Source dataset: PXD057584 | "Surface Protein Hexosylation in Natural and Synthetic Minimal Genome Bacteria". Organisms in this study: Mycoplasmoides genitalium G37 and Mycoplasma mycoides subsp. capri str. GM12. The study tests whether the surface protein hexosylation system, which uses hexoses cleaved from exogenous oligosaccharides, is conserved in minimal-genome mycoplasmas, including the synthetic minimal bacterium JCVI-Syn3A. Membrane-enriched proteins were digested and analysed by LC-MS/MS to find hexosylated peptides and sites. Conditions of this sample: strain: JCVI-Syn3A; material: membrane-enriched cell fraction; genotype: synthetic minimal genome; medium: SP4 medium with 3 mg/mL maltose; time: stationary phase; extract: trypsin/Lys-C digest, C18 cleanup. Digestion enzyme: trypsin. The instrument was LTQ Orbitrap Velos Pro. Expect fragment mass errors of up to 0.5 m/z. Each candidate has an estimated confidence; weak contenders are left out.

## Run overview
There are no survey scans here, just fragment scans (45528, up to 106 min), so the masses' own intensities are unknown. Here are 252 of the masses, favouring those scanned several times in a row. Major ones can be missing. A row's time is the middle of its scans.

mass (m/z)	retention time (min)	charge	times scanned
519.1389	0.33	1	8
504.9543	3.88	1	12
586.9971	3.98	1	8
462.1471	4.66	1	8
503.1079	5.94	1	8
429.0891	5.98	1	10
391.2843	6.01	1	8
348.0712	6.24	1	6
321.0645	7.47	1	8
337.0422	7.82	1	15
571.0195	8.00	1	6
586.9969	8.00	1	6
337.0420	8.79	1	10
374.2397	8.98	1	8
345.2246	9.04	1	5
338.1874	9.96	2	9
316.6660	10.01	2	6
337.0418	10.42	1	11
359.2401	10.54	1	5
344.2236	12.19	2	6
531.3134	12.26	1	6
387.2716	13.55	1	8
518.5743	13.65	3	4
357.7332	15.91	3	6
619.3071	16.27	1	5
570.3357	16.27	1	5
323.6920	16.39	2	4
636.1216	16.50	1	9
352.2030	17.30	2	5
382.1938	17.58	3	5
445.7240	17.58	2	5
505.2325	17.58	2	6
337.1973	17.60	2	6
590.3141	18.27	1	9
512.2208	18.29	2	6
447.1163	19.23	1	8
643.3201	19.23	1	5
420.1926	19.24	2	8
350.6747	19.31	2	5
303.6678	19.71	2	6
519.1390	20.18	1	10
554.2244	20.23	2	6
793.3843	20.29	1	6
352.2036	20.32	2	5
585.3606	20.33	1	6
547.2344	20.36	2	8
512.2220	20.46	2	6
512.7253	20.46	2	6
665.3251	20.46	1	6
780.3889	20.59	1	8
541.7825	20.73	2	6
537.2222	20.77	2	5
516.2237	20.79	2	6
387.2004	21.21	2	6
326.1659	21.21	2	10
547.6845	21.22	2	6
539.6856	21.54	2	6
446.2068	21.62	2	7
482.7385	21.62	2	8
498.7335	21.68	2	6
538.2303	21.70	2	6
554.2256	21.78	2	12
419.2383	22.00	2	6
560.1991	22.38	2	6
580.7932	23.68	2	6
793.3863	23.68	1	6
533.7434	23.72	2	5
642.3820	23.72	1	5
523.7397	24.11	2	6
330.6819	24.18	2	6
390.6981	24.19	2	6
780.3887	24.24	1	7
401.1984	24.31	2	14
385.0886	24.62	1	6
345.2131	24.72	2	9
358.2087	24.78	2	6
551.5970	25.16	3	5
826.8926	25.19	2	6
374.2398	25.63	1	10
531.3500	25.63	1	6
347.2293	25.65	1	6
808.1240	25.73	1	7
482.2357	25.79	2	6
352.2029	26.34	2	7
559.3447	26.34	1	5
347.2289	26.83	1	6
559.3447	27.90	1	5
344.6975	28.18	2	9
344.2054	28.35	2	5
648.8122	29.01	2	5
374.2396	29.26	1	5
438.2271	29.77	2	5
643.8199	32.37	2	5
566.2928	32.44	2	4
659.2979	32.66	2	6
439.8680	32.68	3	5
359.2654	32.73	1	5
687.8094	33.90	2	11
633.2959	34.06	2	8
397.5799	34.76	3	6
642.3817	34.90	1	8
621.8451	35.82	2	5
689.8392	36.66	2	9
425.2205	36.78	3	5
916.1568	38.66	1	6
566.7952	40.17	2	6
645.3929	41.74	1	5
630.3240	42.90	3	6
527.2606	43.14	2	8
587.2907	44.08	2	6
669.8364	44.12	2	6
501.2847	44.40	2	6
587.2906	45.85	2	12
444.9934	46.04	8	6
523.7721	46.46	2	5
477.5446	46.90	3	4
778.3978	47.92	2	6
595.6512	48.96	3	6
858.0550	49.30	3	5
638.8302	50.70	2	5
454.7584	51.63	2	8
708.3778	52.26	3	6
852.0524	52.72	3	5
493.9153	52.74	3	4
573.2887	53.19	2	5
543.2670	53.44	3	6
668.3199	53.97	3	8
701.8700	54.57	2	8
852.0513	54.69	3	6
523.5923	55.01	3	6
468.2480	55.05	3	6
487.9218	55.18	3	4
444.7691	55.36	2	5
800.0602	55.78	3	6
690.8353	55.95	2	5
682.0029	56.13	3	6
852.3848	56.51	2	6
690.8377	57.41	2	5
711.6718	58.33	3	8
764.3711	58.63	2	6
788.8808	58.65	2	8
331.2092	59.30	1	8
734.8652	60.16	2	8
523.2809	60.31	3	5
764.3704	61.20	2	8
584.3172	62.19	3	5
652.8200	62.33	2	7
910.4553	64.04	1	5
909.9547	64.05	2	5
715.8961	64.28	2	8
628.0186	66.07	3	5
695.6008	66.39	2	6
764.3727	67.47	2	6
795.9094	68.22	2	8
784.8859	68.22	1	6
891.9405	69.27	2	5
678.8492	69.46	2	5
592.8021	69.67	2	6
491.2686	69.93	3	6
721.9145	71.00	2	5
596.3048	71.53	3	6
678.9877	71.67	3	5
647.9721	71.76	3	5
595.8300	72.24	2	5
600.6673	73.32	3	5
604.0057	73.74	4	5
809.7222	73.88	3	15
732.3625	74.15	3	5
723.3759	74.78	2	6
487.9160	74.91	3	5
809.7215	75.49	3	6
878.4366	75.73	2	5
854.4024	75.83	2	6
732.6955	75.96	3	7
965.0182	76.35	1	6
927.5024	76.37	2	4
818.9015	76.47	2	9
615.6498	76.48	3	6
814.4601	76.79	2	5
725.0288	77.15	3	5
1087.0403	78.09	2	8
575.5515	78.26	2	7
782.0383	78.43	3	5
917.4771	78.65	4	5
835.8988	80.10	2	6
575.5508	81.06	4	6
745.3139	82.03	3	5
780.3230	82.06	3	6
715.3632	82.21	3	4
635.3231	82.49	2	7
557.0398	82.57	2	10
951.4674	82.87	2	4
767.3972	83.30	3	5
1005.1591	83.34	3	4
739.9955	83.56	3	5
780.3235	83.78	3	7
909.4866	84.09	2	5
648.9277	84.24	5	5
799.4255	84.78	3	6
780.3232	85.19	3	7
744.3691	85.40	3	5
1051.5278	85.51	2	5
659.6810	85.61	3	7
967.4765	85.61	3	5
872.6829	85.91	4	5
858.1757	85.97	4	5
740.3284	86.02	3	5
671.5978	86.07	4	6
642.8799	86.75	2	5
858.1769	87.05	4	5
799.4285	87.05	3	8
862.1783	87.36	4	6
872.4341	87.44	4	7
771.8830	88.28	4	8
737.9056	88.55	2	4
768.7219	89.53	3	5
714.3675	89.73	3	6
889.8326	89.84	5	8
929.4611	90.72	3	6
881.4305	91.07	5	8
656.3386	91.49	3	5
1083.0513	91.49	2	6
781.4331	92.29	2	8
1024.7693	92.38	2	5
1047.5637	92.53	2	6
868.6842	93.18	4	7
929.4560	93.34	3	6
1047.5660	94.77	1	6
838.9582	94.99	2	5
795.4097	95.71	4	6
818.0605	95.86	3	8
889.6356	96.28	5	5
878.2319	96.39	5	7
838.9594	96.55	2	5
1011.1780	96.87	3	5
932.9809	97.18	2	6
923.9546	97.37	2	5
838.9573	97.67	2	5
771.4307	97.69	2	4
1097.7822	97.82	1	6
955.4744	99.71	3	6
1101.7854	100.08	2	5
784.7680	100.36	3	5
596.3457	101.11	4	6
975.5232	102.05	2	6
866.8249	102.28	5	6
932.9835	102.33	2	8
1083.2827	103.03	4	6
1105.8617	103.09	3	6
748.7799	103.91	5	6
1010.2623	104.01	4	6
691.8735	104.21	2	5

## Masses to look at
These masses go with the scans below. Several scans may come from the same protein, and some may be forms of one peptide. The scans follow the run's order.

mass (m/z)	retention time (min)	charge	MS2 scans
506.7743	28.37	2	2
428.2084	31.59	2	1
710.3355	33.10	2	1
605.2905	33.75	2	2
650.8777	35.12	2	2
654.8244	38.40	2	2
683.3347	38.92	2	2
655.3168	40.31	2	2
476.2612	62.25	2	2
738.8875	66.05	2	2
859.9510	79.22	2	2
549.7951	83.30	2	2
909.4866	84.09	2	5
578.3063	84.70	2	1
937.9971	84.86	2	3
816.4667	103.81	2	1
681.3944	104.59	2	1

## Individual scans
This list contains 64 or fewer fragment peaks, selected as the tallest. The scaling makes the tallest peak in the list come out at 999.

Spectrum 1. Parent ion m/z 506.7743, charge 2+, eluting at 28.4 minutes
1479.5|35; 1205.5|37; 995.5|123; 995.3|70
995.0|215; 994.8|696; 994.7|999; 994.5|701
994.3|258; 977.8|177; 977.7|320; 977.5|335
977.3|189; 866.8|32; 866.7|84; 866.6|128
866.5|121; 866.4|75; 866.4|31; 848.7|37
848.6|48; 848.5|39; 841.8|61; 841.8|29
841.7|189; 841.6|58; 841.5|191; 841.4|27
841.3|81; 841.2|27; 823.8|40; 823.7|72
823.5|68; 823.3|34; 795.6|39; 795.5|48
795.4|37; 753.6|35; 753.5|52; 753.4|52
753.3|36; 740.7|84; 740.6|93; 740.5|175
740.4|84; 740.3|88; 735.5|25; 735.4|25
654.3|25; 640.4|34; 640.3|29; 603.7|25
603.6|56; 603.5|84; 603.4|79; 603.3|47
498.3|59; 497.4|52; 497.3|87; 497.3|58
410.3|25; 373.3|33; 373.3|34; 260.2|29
Ions assigned: 260.2 y2 +LK, 373.3 y3 +I, 603.5 y5 +TE, 740.5 y6 +H, 841.5 y7 +T, 410.3 b4, 640.4 b6 +TE, 753.4 b7 +I, 866.6 b8 +L, 823.7 y7-H2O, 735.4 b7-H2O, 848.6 b8-H2O
Rank 1: GNTHTEILK
P(correct): 0.90
Protein: Alpha-1-antiproteinase (SERPINA1, P34955, Bos taurus), a common contaminant

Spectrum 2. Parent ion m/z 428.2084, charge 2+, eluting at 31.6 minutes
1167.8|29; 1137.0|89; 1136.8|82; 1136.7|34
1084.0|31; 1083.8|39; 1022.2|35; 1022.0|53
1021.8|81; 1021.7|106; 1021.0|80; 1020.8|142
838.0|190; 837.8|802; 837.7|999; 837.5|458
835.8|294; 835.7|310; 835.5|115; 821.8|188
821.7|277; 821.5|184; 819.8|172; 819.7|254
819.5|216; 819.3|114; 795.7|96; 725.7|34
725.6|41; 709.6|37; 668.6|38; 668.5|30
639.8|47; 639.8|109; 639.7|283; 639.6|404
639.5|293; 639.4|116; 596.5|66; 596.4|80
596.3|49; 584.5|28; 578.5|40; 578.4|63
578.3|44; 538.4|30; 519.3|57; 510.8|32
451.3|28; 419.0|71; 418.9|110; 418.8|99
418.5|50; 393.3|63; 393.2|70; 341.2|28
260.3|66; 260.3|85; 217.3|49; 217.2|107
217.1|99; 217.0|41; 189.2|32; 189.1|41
Ions assigned: 260.3 y2 +LK, 538.4 y4 +YD, 639.6 y5 +T, 217.2 b2 +SE, 596.4 b5 +TYD, 709.6 b6 +L, 578.4 b5-H2O, 189.2 a2
Rank 1: SETYDLK
P(correct): 0.25
Other possibilities: something else (0.75)
Protein: Alpha-1-antiproteinase (SERPINA1, P34955, Bos taurus), a common contaminant, if the peptide is right

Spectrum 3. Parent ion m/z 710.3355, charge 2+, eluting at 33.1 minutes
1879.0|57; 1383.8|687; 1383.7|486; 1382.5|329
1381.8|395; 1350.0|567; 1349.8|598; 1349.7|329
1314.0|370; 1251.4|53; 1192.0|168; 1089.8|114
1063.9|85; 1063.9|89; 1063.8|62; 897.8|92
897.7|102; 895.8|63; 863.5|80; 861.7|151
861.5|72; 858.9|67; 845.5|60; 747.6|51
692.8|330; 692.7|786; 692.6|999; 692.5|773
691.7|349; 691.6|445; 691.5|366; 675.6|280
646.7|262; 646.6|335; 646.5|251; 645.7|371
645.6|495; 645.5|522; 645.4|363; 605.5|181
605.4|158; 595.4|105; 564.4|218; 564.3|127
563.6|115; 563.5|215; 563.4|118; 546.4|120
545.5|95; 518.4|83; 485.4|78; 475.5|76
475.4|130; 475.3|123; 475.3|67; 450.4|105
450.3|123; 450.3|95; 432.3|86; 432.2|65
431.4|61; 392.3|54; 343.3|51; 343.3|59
Ions assigned: none made
Rank 1: not identified

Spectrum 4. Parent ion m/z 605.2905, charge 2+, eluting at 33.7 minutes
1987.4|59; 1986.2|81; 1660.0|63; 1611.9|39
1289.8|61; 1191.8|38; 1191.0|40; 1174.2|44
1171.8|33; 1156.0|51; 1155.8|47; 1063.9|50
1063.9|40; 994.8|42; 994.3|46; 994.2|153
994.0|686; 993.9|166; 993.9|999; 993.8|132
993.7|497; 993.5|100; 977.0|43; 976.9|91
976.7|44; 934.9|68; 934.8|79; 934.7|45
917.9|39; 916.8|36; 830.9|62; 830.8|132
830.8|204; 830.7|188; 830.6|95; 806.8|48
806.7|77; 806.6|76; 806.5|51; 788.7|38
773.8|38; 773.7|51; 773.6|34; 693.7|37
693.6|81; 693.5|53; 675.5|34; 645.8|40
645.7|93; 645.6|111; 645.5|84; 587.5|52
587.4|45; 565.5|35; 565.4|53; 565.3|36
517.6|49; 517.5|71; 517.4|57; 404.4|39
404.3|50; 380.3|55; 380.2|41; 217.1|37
Ions assigned: 404.3 y3 +QEK, 517.5 y4 +L, 645.6 y5 +Q, 773.7 y6 +Q, 830.8 y7 +G, 993.9 y8 +Y, 380.3 b3 +SEY, 565.4 b5 +GQ, 693.6 b6 +Q, 806.7 b7 +L, 934.8 b8 +Q, 1063.9 b9 +E, 976.9 y8-NH3, 675.5 b6-H2O, 788.7 b7-H2O, 916.8 b8-H2O, 917.9 b8-NH3
Rank 1: SEYGQQLQEK
P(correct): 0.90
Protein: Small ribosomal subunit protein uS4 (rpsD, Q6MTW7, Mycoplasma mycoides)

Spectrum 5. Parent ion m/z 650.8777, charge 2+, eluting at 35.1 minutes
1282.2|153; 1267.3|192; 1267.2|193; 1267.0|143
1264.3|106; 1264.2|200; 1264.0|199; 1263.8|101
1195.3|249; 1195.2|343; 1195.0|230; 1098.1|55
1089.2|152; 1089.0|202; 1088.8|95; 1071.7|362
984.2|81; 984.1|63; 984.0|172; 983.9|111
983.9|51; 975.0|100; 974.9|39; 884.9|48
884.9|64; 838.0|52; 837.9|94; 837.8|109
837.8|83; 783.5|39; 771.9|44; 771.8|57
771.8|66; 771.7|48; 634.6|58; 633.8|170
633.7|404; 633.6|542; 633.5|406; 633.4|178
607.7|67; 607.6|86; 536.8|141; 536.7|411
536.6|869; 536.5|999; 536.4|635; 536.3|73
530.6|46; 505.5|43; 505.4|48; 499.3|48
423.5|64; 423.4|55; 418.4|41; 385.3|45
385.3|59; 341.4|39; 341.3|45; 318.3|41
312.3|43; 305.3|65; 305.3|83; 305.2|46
Ions assigned: 318.3 y3 +NGK, 530.6 y5 +LV, 837.8 y8 +GHI, 975.0 y9 +H, 1089.0 y10 +N, 771.8 b7, 884.9 b8 +L, 984.0 b9 +V, 1098.1 b10 +N
Rank 1: LVNHGHILVNGK
P(correct): 0.50
Other possibilities: something else (0.50)
Protein: Small ribosomal subunit protein uS4 (rpsD, Q6MTW7, Mycoplasma mycoides), if the peptide is right

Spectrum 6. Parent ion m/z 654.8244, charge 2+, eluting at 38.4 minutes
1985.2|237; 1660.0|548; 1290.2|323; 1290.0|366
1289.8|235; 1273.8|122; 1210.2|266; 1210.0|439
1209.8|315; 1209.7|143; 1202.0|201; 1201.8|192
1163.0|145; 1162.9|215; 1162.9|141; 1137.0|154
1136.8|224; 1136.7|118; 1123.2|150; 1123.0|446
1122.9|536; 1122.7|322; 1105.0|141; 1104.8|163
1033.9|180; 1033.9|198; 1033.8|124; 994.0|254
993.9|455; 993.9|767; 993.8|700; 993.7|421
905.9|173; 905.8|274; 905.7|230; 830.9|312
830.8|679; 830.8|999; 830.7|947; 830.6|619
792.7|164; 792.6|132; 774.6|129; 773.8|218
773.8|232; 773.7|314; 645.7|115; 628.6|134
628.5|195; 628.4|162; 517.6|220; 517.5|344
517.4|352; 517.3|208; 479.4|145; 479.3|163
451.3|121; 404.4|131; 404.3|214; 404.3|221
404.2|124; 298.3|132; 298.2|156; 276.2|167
Against scan 4, the neutral mass is about 99.07 Da heavier. The peaks in common include scan 4's y3, y4, y5, y6, y7 and y8. Moved by the same mass: scan 4's b3 to 479.3 (b4 here), b6 to 792.7 (b7 here), b7 to 905.8 (b8 here), b8 to 1033.9 (b9 here), b9 to 1162.9 (b10 here).
Ions assigned: 404.3 y3 +QEK, 517.4 y4 +L, 645.7 y5 +Q, 773.7 y6 +Q, 830.8 y7 +G, 993.9 y8 +Y, 1122.9 y9 +E, 1210.0 y10 +S, 479.3 b4, 792.7 b7 +GQQ, 905.8 b8 +L, 1033.9 b9 +Q, 1162.9 b10 +E, 628.5 y5-NH3, 1104.8 y9-H2O, 298.3 b3-H2O
Rank 1: VSEYGQQLQEK
P(correct): 0.99
Protein: Small ribosomal subunit protein uS4 (rpsD, Q6MTW7, Mycoplasma mycoides)

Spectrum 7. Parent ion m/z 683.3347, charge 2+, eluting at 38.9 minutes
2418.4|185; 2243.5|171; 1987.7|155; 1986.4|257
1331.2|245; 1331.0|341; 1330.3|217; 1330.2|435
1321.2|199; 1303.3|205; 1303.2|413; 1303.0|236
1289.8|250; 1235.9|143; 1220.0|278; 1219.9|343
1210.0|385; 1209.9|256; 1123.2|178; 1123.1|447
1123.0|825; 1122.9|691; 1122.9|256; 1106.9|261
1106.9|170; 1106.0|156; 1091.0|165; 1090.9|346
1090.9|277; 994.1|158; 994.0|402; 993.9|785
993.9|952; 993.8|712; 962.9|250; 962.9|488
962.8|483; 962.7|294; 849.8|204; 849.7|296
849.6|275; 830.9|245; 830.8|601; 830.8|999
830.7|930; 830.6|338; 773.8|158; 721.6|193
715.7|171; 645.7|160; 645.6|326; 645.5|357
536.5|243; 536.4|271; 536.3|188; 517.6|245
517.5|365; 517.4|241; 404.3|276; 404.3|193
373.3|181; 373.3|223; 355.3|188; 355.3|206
Compared with scan 6, this peptide measures about 57.02 Da heavier. The peaks in common include that scan's y3, y4, y5, y6, y7, y8, y9 and y10. Shifted by that mass: that scan's b4 to 536.4, b7 to 849.7, b8 to 962.9, b9 to 1090.9, b10 to 1219.9.
Ions assigned: 404.3 y3 +QEK, 517.5 y4 +L, 645.5 y5 +Q, 773.8 y6 +Q, 830.8 y7 +G, 993.9 y8 +Y, 1123.0 y9 +E, 1210.0 y10 +S, 373.3 b3 +(cam)-VSE, 536.4 b4 +Y, 721.6 b6 +GQ, 849.7 b7 +Q, 962.9 b8 +L, 1090.9 b9 +Q, 1219.9 b10 +E, 355.3 b3-H2O
Rank 1: (cam)-VSEYGQQLQEK
P(correct): 0.85
Other possibilities: something else (0.15)
Protein: Small ribosomal subunit protein uS4 (rpsD, Q6MTW7, Mycoplasma mycoides)

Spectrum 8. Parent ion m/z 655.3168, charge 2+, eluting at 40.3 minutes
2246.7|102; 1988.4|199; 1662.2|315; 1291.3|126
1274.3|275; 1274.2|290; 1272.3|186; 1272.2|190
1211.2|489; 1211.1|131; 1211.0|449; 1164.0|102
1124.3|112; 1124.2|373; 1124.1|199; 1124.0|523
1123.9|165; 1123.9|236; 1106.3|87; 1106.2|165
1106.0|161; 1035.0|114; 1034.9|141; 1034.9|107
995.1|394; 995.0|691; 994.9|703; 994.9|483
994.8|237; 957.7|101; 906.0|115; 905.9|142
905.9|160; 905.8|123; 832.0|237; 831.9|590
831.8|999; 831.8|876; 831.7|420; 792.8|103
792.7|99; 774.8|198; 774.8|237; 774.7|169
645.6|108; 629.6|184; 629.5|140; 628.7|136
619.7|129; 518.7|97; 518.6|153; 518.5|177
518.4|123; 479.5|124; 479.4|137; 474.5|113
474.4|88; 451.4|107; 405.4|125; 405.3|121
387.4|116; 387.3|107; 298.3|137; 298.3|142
Against scan 6, the neutral mass is about 0.98 Da heavier. The peaks in common include scan 6's b4, b7 and b8.
Ions assigned: 405.4 y3 +Q(deam)EK, 518.6 y4 +L, 774.8 y6 +QQ, 831.8 y7 +G, 994.9 y8 +Y, 1124.0 y9 +E, 1211.0 y10 +S, 479.4 b4, 792.8 b7 +GQQ, 905.9 b8 +L, 1034.9 b9 +Q(deam), 628.7 y5-H2O, 629.6 y5-NH3, 298.3 b3-H2O, 451.4 a4
Rank 1: VSEYGQQLQ(deam)EK
P(correct): 0.90
Protein: Small ribosomal subunit protein uS4 (rpsD, Q6MTW7, Mycoplasma mycoides)

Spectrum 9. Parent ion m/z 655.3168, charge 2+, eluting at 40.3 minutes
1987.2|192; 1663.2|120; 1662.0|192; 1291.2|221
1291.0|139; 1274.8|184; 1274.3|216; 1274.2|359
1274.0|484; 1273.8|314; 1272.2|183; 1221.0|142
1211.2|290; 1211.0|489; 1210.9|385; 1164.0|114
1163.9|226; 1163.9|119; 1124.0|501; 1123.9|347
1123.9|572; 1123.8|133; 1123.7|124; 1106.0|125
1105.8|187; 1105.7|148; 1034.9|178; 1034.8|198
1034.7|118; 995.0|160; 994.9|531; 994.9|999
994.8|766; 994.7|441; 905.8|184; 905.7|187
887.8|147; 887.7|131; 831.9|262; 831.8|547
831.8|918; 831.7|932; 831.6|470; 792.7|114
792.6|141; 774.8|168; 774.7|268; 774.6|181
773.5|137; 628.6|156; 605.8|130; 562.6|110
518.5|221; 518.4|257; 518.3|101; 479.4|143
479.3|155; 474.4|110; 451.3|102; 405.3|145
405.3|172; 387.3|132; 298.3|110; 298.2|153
Same precursor as scan 8 and at about the same time. The peaks in common include scan 8's b8, b9, y3, y6, y7, y8, y9 and y10.
Ions assigned: 405.3 y3 +Q(deam)EK, 774.8 y6 +QQL, 831.7 y7 +G, 994.9 y8 +Y, 1123.9 y9 +E, 562.6 y9 2+, 1211.0 y10 +S, 479.3 b4, 792.6 b7 +GQQ, 905.7 b8 +L, 1034.8 b9 +Q(deam), 1163.9 b10 +E, 628.6 y5-H2O, 1105.8 y9-H2O, 298.3 b3-H2O, 887.8 b8-H2O, 518.3 y4 or b5-H2O
Rank 1: VSEYGQQLQ(deam)EK
P(correct): 0.98
Protein: Small ribosomal subunit protein uS4 (rpsD, Q6MTW7, Mycoplasma mycoides)

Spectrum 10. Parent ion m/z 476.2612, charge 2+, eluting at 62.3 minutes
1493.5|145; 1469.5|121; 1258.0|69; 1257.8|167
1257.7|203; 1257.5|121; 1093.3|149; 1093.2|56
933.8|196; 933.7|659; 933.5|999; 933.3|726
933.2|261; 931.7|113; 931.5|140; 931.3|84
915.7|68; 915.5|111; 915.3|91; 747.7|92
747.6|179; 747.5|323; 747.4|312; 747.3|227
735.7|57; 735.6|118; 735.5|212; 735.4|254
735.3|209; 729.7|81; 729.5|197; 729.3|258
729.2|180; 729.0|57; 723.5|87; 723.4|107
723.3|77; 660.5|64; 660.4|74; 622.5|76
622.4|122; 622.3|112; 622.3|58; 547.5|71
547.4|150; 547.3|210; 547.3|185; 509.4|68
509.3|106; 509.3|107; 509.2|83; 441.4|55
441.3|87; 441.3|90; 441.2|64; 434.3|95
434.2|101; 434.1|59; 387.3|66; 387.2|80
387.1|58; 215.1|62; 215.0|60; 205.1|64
Ions assigned: 434.2 y4, 547.3 y5 +L, 660.4 y6 +I, 747.5 y7 +S, 205.1 b2 +GF, 729.5 y7-H2O, 387.2 b4-H2O
Rank 1: GFSILETGK
P(correct): 0.85
Other possibilities: something else (0.15)
Protein: Small ribosomal subunit protein uS4 (rpsD, Q6MTW7, Mycoplasma mycoides)

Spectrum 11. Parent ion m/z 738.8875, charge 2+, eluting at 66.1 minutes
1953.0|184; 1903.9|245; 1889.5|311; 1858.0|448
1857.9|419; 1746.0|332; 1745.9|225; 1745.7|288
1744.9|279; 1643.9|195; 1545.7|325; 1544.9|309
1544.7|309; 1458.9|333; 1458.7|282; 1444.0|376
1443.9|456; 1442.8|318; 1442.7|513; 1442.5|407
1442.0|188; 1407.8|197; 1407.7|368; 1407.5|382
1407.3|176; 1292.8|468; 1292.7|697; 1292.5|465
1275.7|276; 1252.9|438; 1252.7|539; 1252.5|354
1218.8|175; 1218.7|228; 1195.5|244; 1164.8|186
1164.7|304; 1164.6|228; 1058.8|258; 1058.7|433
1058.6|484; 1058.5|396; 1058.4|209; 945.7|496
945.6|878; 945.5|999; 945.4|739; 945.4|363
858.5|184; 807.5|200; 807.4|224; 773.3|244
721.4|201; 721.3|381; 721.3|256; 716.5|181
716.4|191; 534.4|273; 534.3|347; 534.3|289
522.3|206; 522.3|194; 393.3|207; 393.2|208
Ions assigned: 393.2 y3 +FVK, 522.3 y4 +E, 807.4 y7 +ATL, 1164.7 y10 +NNE, 1292.7 y11 +Q, 1275.7 y11-NH3
Rank 1: ALQNNEATLEFVK
P(correct): 0.55
Other possibilities: something else (0.45)
Protein: Small ribosomal subunit protein uS4 (rpsD, Q6MTW7, Mycoplasma mycoides), if the peptide is right

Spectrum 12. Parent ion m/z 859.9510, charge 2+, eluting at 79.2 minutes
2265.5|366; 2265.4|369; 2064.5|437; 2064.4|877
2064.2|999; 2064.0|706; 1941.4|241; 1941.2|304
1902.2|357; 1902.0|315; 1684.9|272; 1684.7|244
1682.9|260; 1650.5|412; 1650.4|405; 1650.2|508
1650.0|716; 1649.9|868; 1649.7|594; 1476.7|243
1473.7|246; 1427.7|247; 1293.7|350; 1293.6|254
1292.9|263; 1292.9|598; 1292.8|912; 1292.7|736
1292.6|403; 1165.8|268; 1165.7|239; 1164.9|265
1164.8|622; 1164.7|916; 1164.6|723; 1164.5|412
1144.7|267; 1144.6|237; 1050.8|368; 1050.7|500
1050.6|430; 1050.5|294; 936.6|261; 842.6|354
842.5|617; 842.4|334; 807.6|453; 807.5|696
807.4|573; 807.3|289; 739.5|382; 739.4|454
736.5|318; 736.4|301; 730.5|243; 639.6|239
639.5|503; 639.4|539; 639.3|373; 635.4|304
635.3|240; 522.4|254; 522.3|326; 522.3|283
Ions assigned: 522.3 y4, 635.4 y5 +L, 736.5 y6 +T, 807.5 y7 +A, 936.6 y8 +E, 1050.7 y9 +N, 1164.7 y10 +N, 1292.8 y11 +Q, 1476.7 y13 +AL, 1473.7 b13
Rank 1: LEALQNNEATLEFVK
P(correct): 0.90
Protein: Small ribosomal subunit protein uS4 (rpsD, Q6MTW7, Mycoplasma mycoides)

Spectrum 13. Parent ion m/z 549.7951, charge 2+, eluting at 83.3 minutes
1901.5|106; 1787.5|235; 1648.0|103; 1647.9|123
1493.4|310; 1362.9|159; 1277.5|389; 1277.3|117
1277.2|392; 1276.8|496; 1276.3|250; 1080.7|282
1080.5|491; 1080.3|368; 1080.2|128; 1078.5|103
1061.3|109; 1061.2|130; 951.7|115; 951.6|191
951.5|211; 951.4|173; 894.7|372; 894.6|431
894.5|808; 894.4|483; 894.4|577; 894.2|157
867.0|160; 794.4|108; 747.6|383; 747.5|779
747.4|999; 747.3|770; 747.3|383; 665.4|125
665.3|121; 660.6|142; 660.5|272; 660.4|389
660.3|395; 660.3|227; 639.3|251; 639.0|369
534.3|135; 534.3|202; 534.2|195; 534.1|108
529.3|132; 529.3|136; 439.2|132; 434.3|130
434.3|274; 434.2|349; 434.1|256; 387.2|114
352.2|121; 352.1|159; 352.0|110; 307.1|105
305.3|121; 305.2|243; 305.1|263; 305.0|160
Relative to scan 10, this peptide measures about 147.07 Da heavier. Shared peaks include that scan's y4, y6 and y7. Moved by the same mass: scan 10's b2 to 352.1 (b3 here).
Ions assigned: 305.1 y3 +TGK, 434.2 y4 +E, 660.3 y6 +IL, 747.4 y7 +S, 894.5 y8 +F, 951.5 y9 +G, 352.1 b3 +FGF, 439.2 b4 +S, 665.4 b6 +IL, 794.4 b7 +E, 529.3 y5-H2O, 534.3 b5-H2O
Rank 1: FGFSILETGK
P(correct): 0.99
Protein: Small ribosomal subunit protein uS4 (rpsD, Q6MTW7, Mycoplasma mycoides)

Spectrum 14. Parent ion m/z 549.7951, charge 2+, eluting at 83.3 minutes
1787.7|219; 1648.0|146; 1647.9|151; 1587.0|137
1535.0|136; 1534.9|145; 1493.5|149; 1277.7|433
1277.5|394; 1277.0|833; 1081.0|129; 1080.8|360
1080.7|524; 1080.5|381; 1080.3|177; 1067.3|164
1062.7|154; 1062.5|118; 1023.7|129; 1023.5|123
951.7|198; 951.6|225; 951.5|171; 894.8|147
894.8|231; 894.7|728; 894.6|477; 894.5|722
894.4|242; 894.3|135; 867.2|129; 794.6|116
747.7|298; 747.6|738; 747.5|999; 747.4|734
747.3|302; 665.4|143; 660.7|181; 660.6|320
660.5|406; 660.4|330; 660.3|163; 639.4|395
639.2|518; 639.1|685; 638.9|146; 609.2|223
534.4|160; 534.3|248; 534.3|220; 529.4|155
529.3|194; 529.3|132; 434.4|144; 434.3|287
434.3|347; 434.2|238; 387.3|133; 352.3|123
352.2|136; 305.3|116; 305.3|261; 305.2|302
The same precursor as scan 13 and at about the same time. Shared peaks include scan 13's b6, b7, y3, y4, y6, y7, y8 and y9.
Ions assigned: 305.2 y3 +TGK, 434.3 y4 +E, 660.5 y6 +IL, 747.5 y7 +S, 894.7 y8 +F, 951.6 y9 +G, 352.2 b3 +FGF, 665.4 b6 +SIL, 794.6 b7 +E, 529.3 y5-H2O, 534.3 b5-H2O
Rank 1: FGFSILETGK
P(correct): 0.90
Protein: Small ribosomal subunit protein uS4 (rpsD, Q6MTW7, Mycoplasma mycoides)

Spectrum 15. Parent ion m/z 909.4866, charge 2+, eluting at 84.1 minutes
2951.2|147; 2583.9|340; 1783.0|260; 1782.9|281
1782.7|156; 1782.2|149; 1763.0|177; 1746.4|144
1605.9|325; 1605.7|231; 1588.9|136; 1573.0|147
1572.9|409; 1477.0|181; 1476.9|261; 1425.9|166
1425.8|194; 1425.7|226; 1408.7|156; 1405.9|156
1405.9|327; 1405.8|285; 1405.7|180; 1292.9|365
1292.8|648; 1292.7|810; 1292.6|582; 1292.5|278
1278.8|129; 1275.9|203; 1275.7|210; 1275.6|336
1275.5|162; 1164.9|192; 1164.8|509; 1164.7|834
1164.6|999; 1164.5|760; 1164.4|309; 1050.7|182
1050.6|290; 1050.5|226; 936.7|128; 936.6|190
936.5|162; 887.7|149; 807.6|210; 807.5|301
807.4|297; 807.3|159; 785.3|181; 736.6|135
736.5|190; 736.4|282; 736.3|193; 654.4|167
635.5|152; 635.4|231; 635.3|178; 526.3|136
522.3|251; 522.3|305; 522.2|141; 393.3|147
Compared with scan 12, the neutral mass is about 99.07 Da heavier. The peaks in common include scan 12's y5, y6, y7, y8, y9, y10, y11 and y13. Shifted by that mass: that scan's b13 to 1572.9 (b14 here).
Ions assigned: 393.3 y3 +FVK, 522.3 y4 +E, 635.4 y5 +L, 736.4 y6 +T, 807.5 y7 +A, 936.6 y8 +E, 1050.6 y9 +N, 1164.6 y10 +N, 1292.7 y11 +Q, 1405.9 y12 +L, 1476.9 y13 +A, 1605.9 y14 +E, 526.3 b5, 654.4 b6 +Q, 1425.7 b13, 1572.9 b14 +F, 1275.6 y11-NH3, 1588.9 y14-NH3, 1278.8 b12-H2O, 1408.7 b13-NH3
Rank 1: VLEALQNNEATLEFVK
P(correct): 0.99
Protein: Small ribosomal subunit protein uS4 (rpsD, Q6MTW7, Mycoplasma mycoides)

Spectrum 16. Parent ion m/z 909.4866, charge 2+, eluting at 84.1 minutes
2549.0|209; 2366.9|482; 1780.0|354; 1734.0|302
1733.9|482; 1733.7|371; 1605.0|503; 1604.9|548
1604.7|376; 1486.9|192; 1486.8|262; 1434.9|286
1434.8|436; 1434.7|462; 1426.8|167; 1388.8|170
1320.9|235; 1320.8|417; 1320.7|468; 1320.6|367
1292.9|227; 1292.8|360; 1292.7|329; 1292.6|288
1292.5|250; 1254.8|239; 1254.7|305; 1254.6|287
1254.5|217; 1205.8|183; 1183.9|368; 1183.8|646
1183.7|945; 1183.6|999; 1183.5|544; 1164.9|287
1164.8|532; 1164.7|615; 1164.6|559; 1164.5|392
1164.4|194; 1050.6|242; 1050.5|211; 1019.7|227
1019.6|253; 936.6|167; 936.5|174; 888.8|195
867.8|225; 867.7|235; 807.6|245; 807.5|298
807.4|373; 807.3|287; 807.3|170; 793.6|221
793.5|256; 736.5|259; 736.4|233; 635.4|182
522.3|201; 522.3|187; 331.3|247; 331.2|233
The same precursor as scan 15 and at about the same time. The peaks in common include that scan's y4, y5, y6, y7, y8, y9, y10 and y11.
Ions assigned: 522.3 y4, 635.4 y5 +L, 736.5 y6 +T, 807.4 y7 +A, 936.5 y8 +E, 1050.6 y9 +N, 1164.7 y10 +N, 1292.8 y11 +Q, 1183.6 b11, 1388.8 y12-NH3
Rank 1: VLEALQNNEATLEFVK
P(correct): 0.90
Protein: Small ribosomal subunit protein uS4 (rpsD, Q6MTW7, Mycoplasma mycoides)

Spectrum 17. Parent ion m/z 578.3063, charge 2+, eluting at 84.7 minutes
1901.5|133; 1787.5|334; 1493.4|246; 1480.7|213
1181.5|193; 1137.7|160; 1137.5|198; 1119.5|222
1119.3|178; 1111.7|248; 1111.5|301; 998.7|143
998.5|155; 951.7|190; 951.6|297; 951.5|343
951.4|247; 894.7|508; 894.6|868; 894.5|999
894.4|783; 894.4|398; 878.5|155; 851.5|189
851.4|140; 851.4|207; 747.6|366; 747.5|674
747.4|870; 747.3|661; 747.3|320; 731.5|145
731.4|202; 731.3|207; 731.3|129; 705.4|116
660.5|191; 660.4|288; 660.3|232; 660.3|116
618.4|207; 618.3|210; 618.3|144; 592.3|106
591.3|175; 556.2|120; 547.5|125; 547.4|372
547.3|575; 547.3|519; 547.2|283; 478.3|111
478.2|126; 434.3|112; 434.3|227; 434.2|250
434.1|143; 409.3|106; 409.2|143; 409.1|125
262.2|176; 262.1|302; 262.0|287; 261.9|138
Against scan 13, this peptide measures about 57.02 Da heavier. The peaks in common include that scan's y4, y6, y7, y8 and y9. Shifted by that mass: that scan's b3 to 409.2, b7 to 851.4.
Ions assigned: 434.2 y4, 547.3 y5 +L, 660.4 y6 +I, 747.4 y7 +S, 894.5 y8 +F, 951.5 y9 +G, 262.1 b2 +(cam)-FG, 409.2 b3 +F, 851.4 b7, 478.2 b4-H2O, 591.3 b5-H2O
Rank 1: (cam)-FGFSILETGK
P(correct): 0.70
Other possibilities: something else (0.30)
Protein: Small ribosomal subunit protein uS4 (rpsD, Q6MTW7, Mycoplasma mycoides), if the peptide is right

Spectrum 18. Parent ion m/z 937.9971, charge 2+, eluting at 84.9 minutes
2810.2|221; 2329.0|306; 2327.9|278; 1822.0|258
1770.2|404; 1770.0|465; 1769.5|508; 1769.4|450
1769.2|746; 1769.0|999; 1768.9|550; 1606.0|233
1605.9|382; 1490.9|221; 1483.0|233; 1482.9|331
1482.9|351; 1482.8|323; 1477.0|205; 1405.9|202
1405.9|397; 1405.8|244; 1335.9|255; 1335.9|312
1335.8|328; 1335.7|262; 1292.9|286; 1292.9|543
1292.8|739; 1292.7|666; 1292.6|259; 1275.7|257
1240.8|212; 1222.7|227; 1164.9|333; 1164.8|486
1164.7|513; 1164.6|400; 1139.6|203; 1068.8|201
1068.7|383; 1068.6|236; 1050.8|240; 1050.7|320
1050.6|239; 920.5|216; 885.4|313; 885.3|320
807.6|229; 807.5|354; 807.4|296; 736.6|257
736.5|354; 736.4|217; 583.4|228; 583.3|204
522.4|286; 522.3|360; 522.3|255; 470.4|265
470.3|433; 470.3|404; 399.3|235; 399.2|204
Against scan 15, the neutral mass is about 57.02 Da heavier. The peaks in common include that scan's y6, y7, y9, y10, y11, y12, y13 and y14. Shifted by that mass: scan 15's b5 to 583.4, b13 to 1482.9.
Ions assigned: 522.3 y4, 736.5 y6 +TL, 807.5 y7 +A, 1050.7 y9 +NE, 1164.7 y10 +N, 1292.8 y11 +Q, 1405.9 y12 +L, 1477.0 y13 +A, 1605.9 y14 +E, 399.3 b3 +(cam)-VLE, 470.3 b4 +A, 583.4 b5 +L, 1068.7 b9, 1139.6 b10 +A, 1240.8 b11 +T, 1482.9 b13 +LE, 1275.7 y11-NH3, 1222.7 b11-H2O, 1335.8 b12-H2O
Rank 1: (cam)-VLEALQNNEATLEFVK
P(correct): 0.75
Other possibilities: something else (0.25)
Protein: Small ribosomal subunit protein uS4 (rpsD, Q6MTW7, Mycoplasma mycoides), if the peptide is right

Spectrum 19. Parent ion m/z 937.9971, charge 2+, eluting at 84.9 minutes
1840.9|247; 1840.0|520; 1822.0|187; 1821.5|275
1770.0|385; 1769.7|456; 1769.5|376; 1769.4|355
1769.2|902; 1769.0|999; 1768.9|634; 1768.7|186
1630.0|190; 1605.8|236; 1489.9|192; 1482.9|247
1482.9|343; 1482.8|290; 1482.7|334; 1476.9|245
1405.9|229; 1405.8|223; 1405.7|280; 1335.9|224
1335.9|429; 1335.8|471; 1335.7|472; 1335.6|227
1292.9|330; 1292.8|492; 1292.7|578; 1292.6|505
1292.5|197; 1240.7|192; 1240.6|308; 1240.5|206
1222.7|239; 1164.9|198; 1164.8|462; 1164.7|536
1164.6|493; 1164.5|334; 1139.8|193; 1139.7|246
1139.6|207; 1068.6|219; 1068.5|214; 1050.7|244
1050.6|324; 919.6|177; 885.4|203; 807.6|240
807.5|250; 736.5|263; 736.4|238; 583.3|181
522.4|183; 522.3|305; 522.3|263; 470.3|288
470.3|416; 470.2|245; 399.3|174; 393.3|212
Relative to scan 15, this peptide measures about 57.02 Da heavier. Recurring here: that scan's y6, y7, y9, y10, y11, y12, y13 and y14. Shifted by that mass: that scan's b5 to 583.3, b13 to 1482.9, b14 to 1630.0.
Ions assigned: 393.3 y3 +FVK, 522.3 y4 +E, 736.5 y6 +TL, 807.6 y7 +A, 1050.6 y9 +NE, 1164.7 y10 +N, 1292.7 y11 +Q, 1405.7 y12 +L, 1476.9 y13 +A, 1605.8 y14 +E, 399.3 b3 +(cam)-VLE, 470.3 b4 +A, 583.3 b5 +L, 1068.6 b9, 1139.7 b10 +A, 1240.6 b11 +T, 1482.9 b13 +LE, 1630.0 b14 +F, 919.6 y8-NH3, 1222.7 b11-H2O, 1335.7 b12-H2O
Rank 1: (cam)-VLEALQNNEATLEFVK
P(correct): 0.75
Other possibilities: something else (0.25)
Protein: Small ribosomal subunit protein uS4 (rpsD, Q6MTW7, Mycoplasma mycoides), if the peptide is right

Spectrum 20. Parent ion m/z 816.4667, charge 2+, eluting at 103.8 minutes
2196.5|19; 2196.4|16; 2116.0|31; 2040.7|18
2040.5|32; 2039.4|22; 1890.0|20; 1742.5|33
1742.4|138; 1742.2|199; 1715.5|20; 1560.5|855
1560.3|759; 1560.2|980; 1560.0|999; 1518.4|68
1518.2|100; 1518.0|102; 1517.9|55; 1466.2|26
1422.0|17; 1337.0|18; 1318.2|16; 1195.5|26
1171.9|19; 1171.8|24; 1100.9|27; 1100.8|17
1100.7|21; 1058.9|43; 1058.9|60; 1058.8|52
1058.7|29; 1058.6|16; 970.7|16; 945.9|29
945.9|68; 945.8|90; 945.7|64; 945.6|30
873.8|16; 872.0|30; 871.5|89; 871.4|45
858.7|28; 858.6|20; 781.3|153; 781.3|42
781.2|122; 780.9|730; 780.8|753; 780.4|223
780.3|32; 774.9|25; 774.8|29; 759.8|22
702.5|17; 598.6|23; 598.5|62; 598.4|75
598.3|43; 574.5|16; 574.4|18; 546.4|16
Ions assigned: 702.5 y6, 759.8 y7 +G, 858.7 y8 +V, 945.8 y9 +S, 1058.9 y10 +L, 1171.8 y11 +L, 574.4 b5, 774.8 b7 +LS, 873.8 b8 +V
Rank 1: IPSYLLSVGDLVEVK
P(correct): 0.60
Other possibilities: something else (0.40)
Protein: Small ribosomal subunit protein uS4 (rpsD, Q6MTW7, Mycoplasma mycoides), if the peptide is right

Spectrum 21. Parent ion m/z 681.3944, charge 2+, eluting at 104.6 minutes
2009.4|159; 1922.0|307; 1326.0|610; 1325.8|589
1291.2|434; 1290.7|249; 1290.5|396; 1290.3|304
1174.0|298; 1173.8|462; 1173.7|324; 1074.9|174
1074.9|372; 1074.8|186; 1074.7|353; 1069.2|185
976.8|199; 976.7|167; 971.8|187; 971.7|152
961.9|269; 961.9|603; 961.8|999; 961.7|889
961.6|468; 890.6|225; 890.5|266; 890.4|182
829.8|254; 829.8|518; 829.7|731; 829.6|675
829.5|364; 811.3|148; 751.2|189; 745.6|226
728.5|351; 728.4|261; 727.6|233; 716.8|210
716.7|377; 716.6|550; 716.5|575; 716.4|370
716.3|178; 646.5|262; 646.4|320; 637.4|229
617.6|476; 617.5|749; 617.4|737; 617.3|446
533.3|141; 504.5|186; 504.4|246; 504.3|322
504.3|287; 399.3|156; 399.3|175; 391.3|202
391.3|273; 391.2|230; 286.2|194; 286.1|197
Ions assigned: 391.3 y3 +ESR, 504.3 y4 +L, 617.5 y5 +L, 716.5 y6 +V, 829.7 y7 +L, 976.8 y8 +F, 533.3 b5, 646.4 b6 +L, 745.6 b7 +V, 971.8 b9 +LL, 727.6 b7-H2O, 728.4 b7-NH3
Rank 1: LGTNFLVLLESR
P(correct): 0.90
Protein: Small ribosomal subunit protein uS4 (rpsD, Q6MTW7, Mycoplasma mycoides)

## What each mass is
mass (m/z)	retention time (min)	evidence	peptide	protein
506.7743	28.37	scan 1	GNTHTEILK	SERPINA1 of Bos taurus, a contaminant
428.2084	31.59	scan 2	SETYDLK (only a guess)	SERPINA1 of Bos taurus, a contaminant, if the peptide is right
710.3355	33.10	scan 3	unknown	-
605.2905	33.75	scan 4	SEYGQQLQEK	rpsD
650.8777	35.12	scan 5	LVNHGHILVNGK (uncertain)	rpsD, if the peptide is right
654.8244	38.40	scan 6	VSEYGQQLQEK	rpsD
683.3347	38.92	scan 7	(cam)-VSEYGQQLQEK	rpsD
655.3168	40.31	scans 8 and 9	VSEYGQQLQ(deam)EK	rpsD
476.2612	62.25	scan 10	GFSILETGK	rpsD
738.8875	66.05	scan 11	ALQNNEATLEFVK (uncertain)	rpsD, if the peptide is right
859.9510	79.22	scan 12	LEALQNNEATLEFVK	rpsD
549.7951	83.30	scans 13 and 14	FGFSILETGK	rpsD
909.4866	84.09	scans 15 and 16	VLEALQNNEATLEFVK	rpsD
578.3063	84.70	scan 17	(cam)-FGFSILETGK (uncertain)	rpsD, if the peptide is right
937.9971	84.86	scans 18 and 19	(cam)-VLEALQNNEATLEFVK (uncertain)	rpsD, if the peptide is right
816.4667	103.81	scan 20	IPSYLLSVGDLVEVK (uncertain)	rpsD, if the peptide is right
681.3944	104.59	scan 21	LGTNFLVLLESR	rpsD

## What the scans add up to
- Scans 4, 6, 7, 8, 9, 10, 12, 13, 14, 15, 16 and 21: 7 peptides of Small ribosomal subunit protein uS4 (rpsD, Q6MTW7, Mycoplasma mycoides). These scans cover residues 15-24, 48-58, 86-97 and 155-170 of its 208 residues. Scans 5, 11, 17, 18, 19 and 20 may belong here too.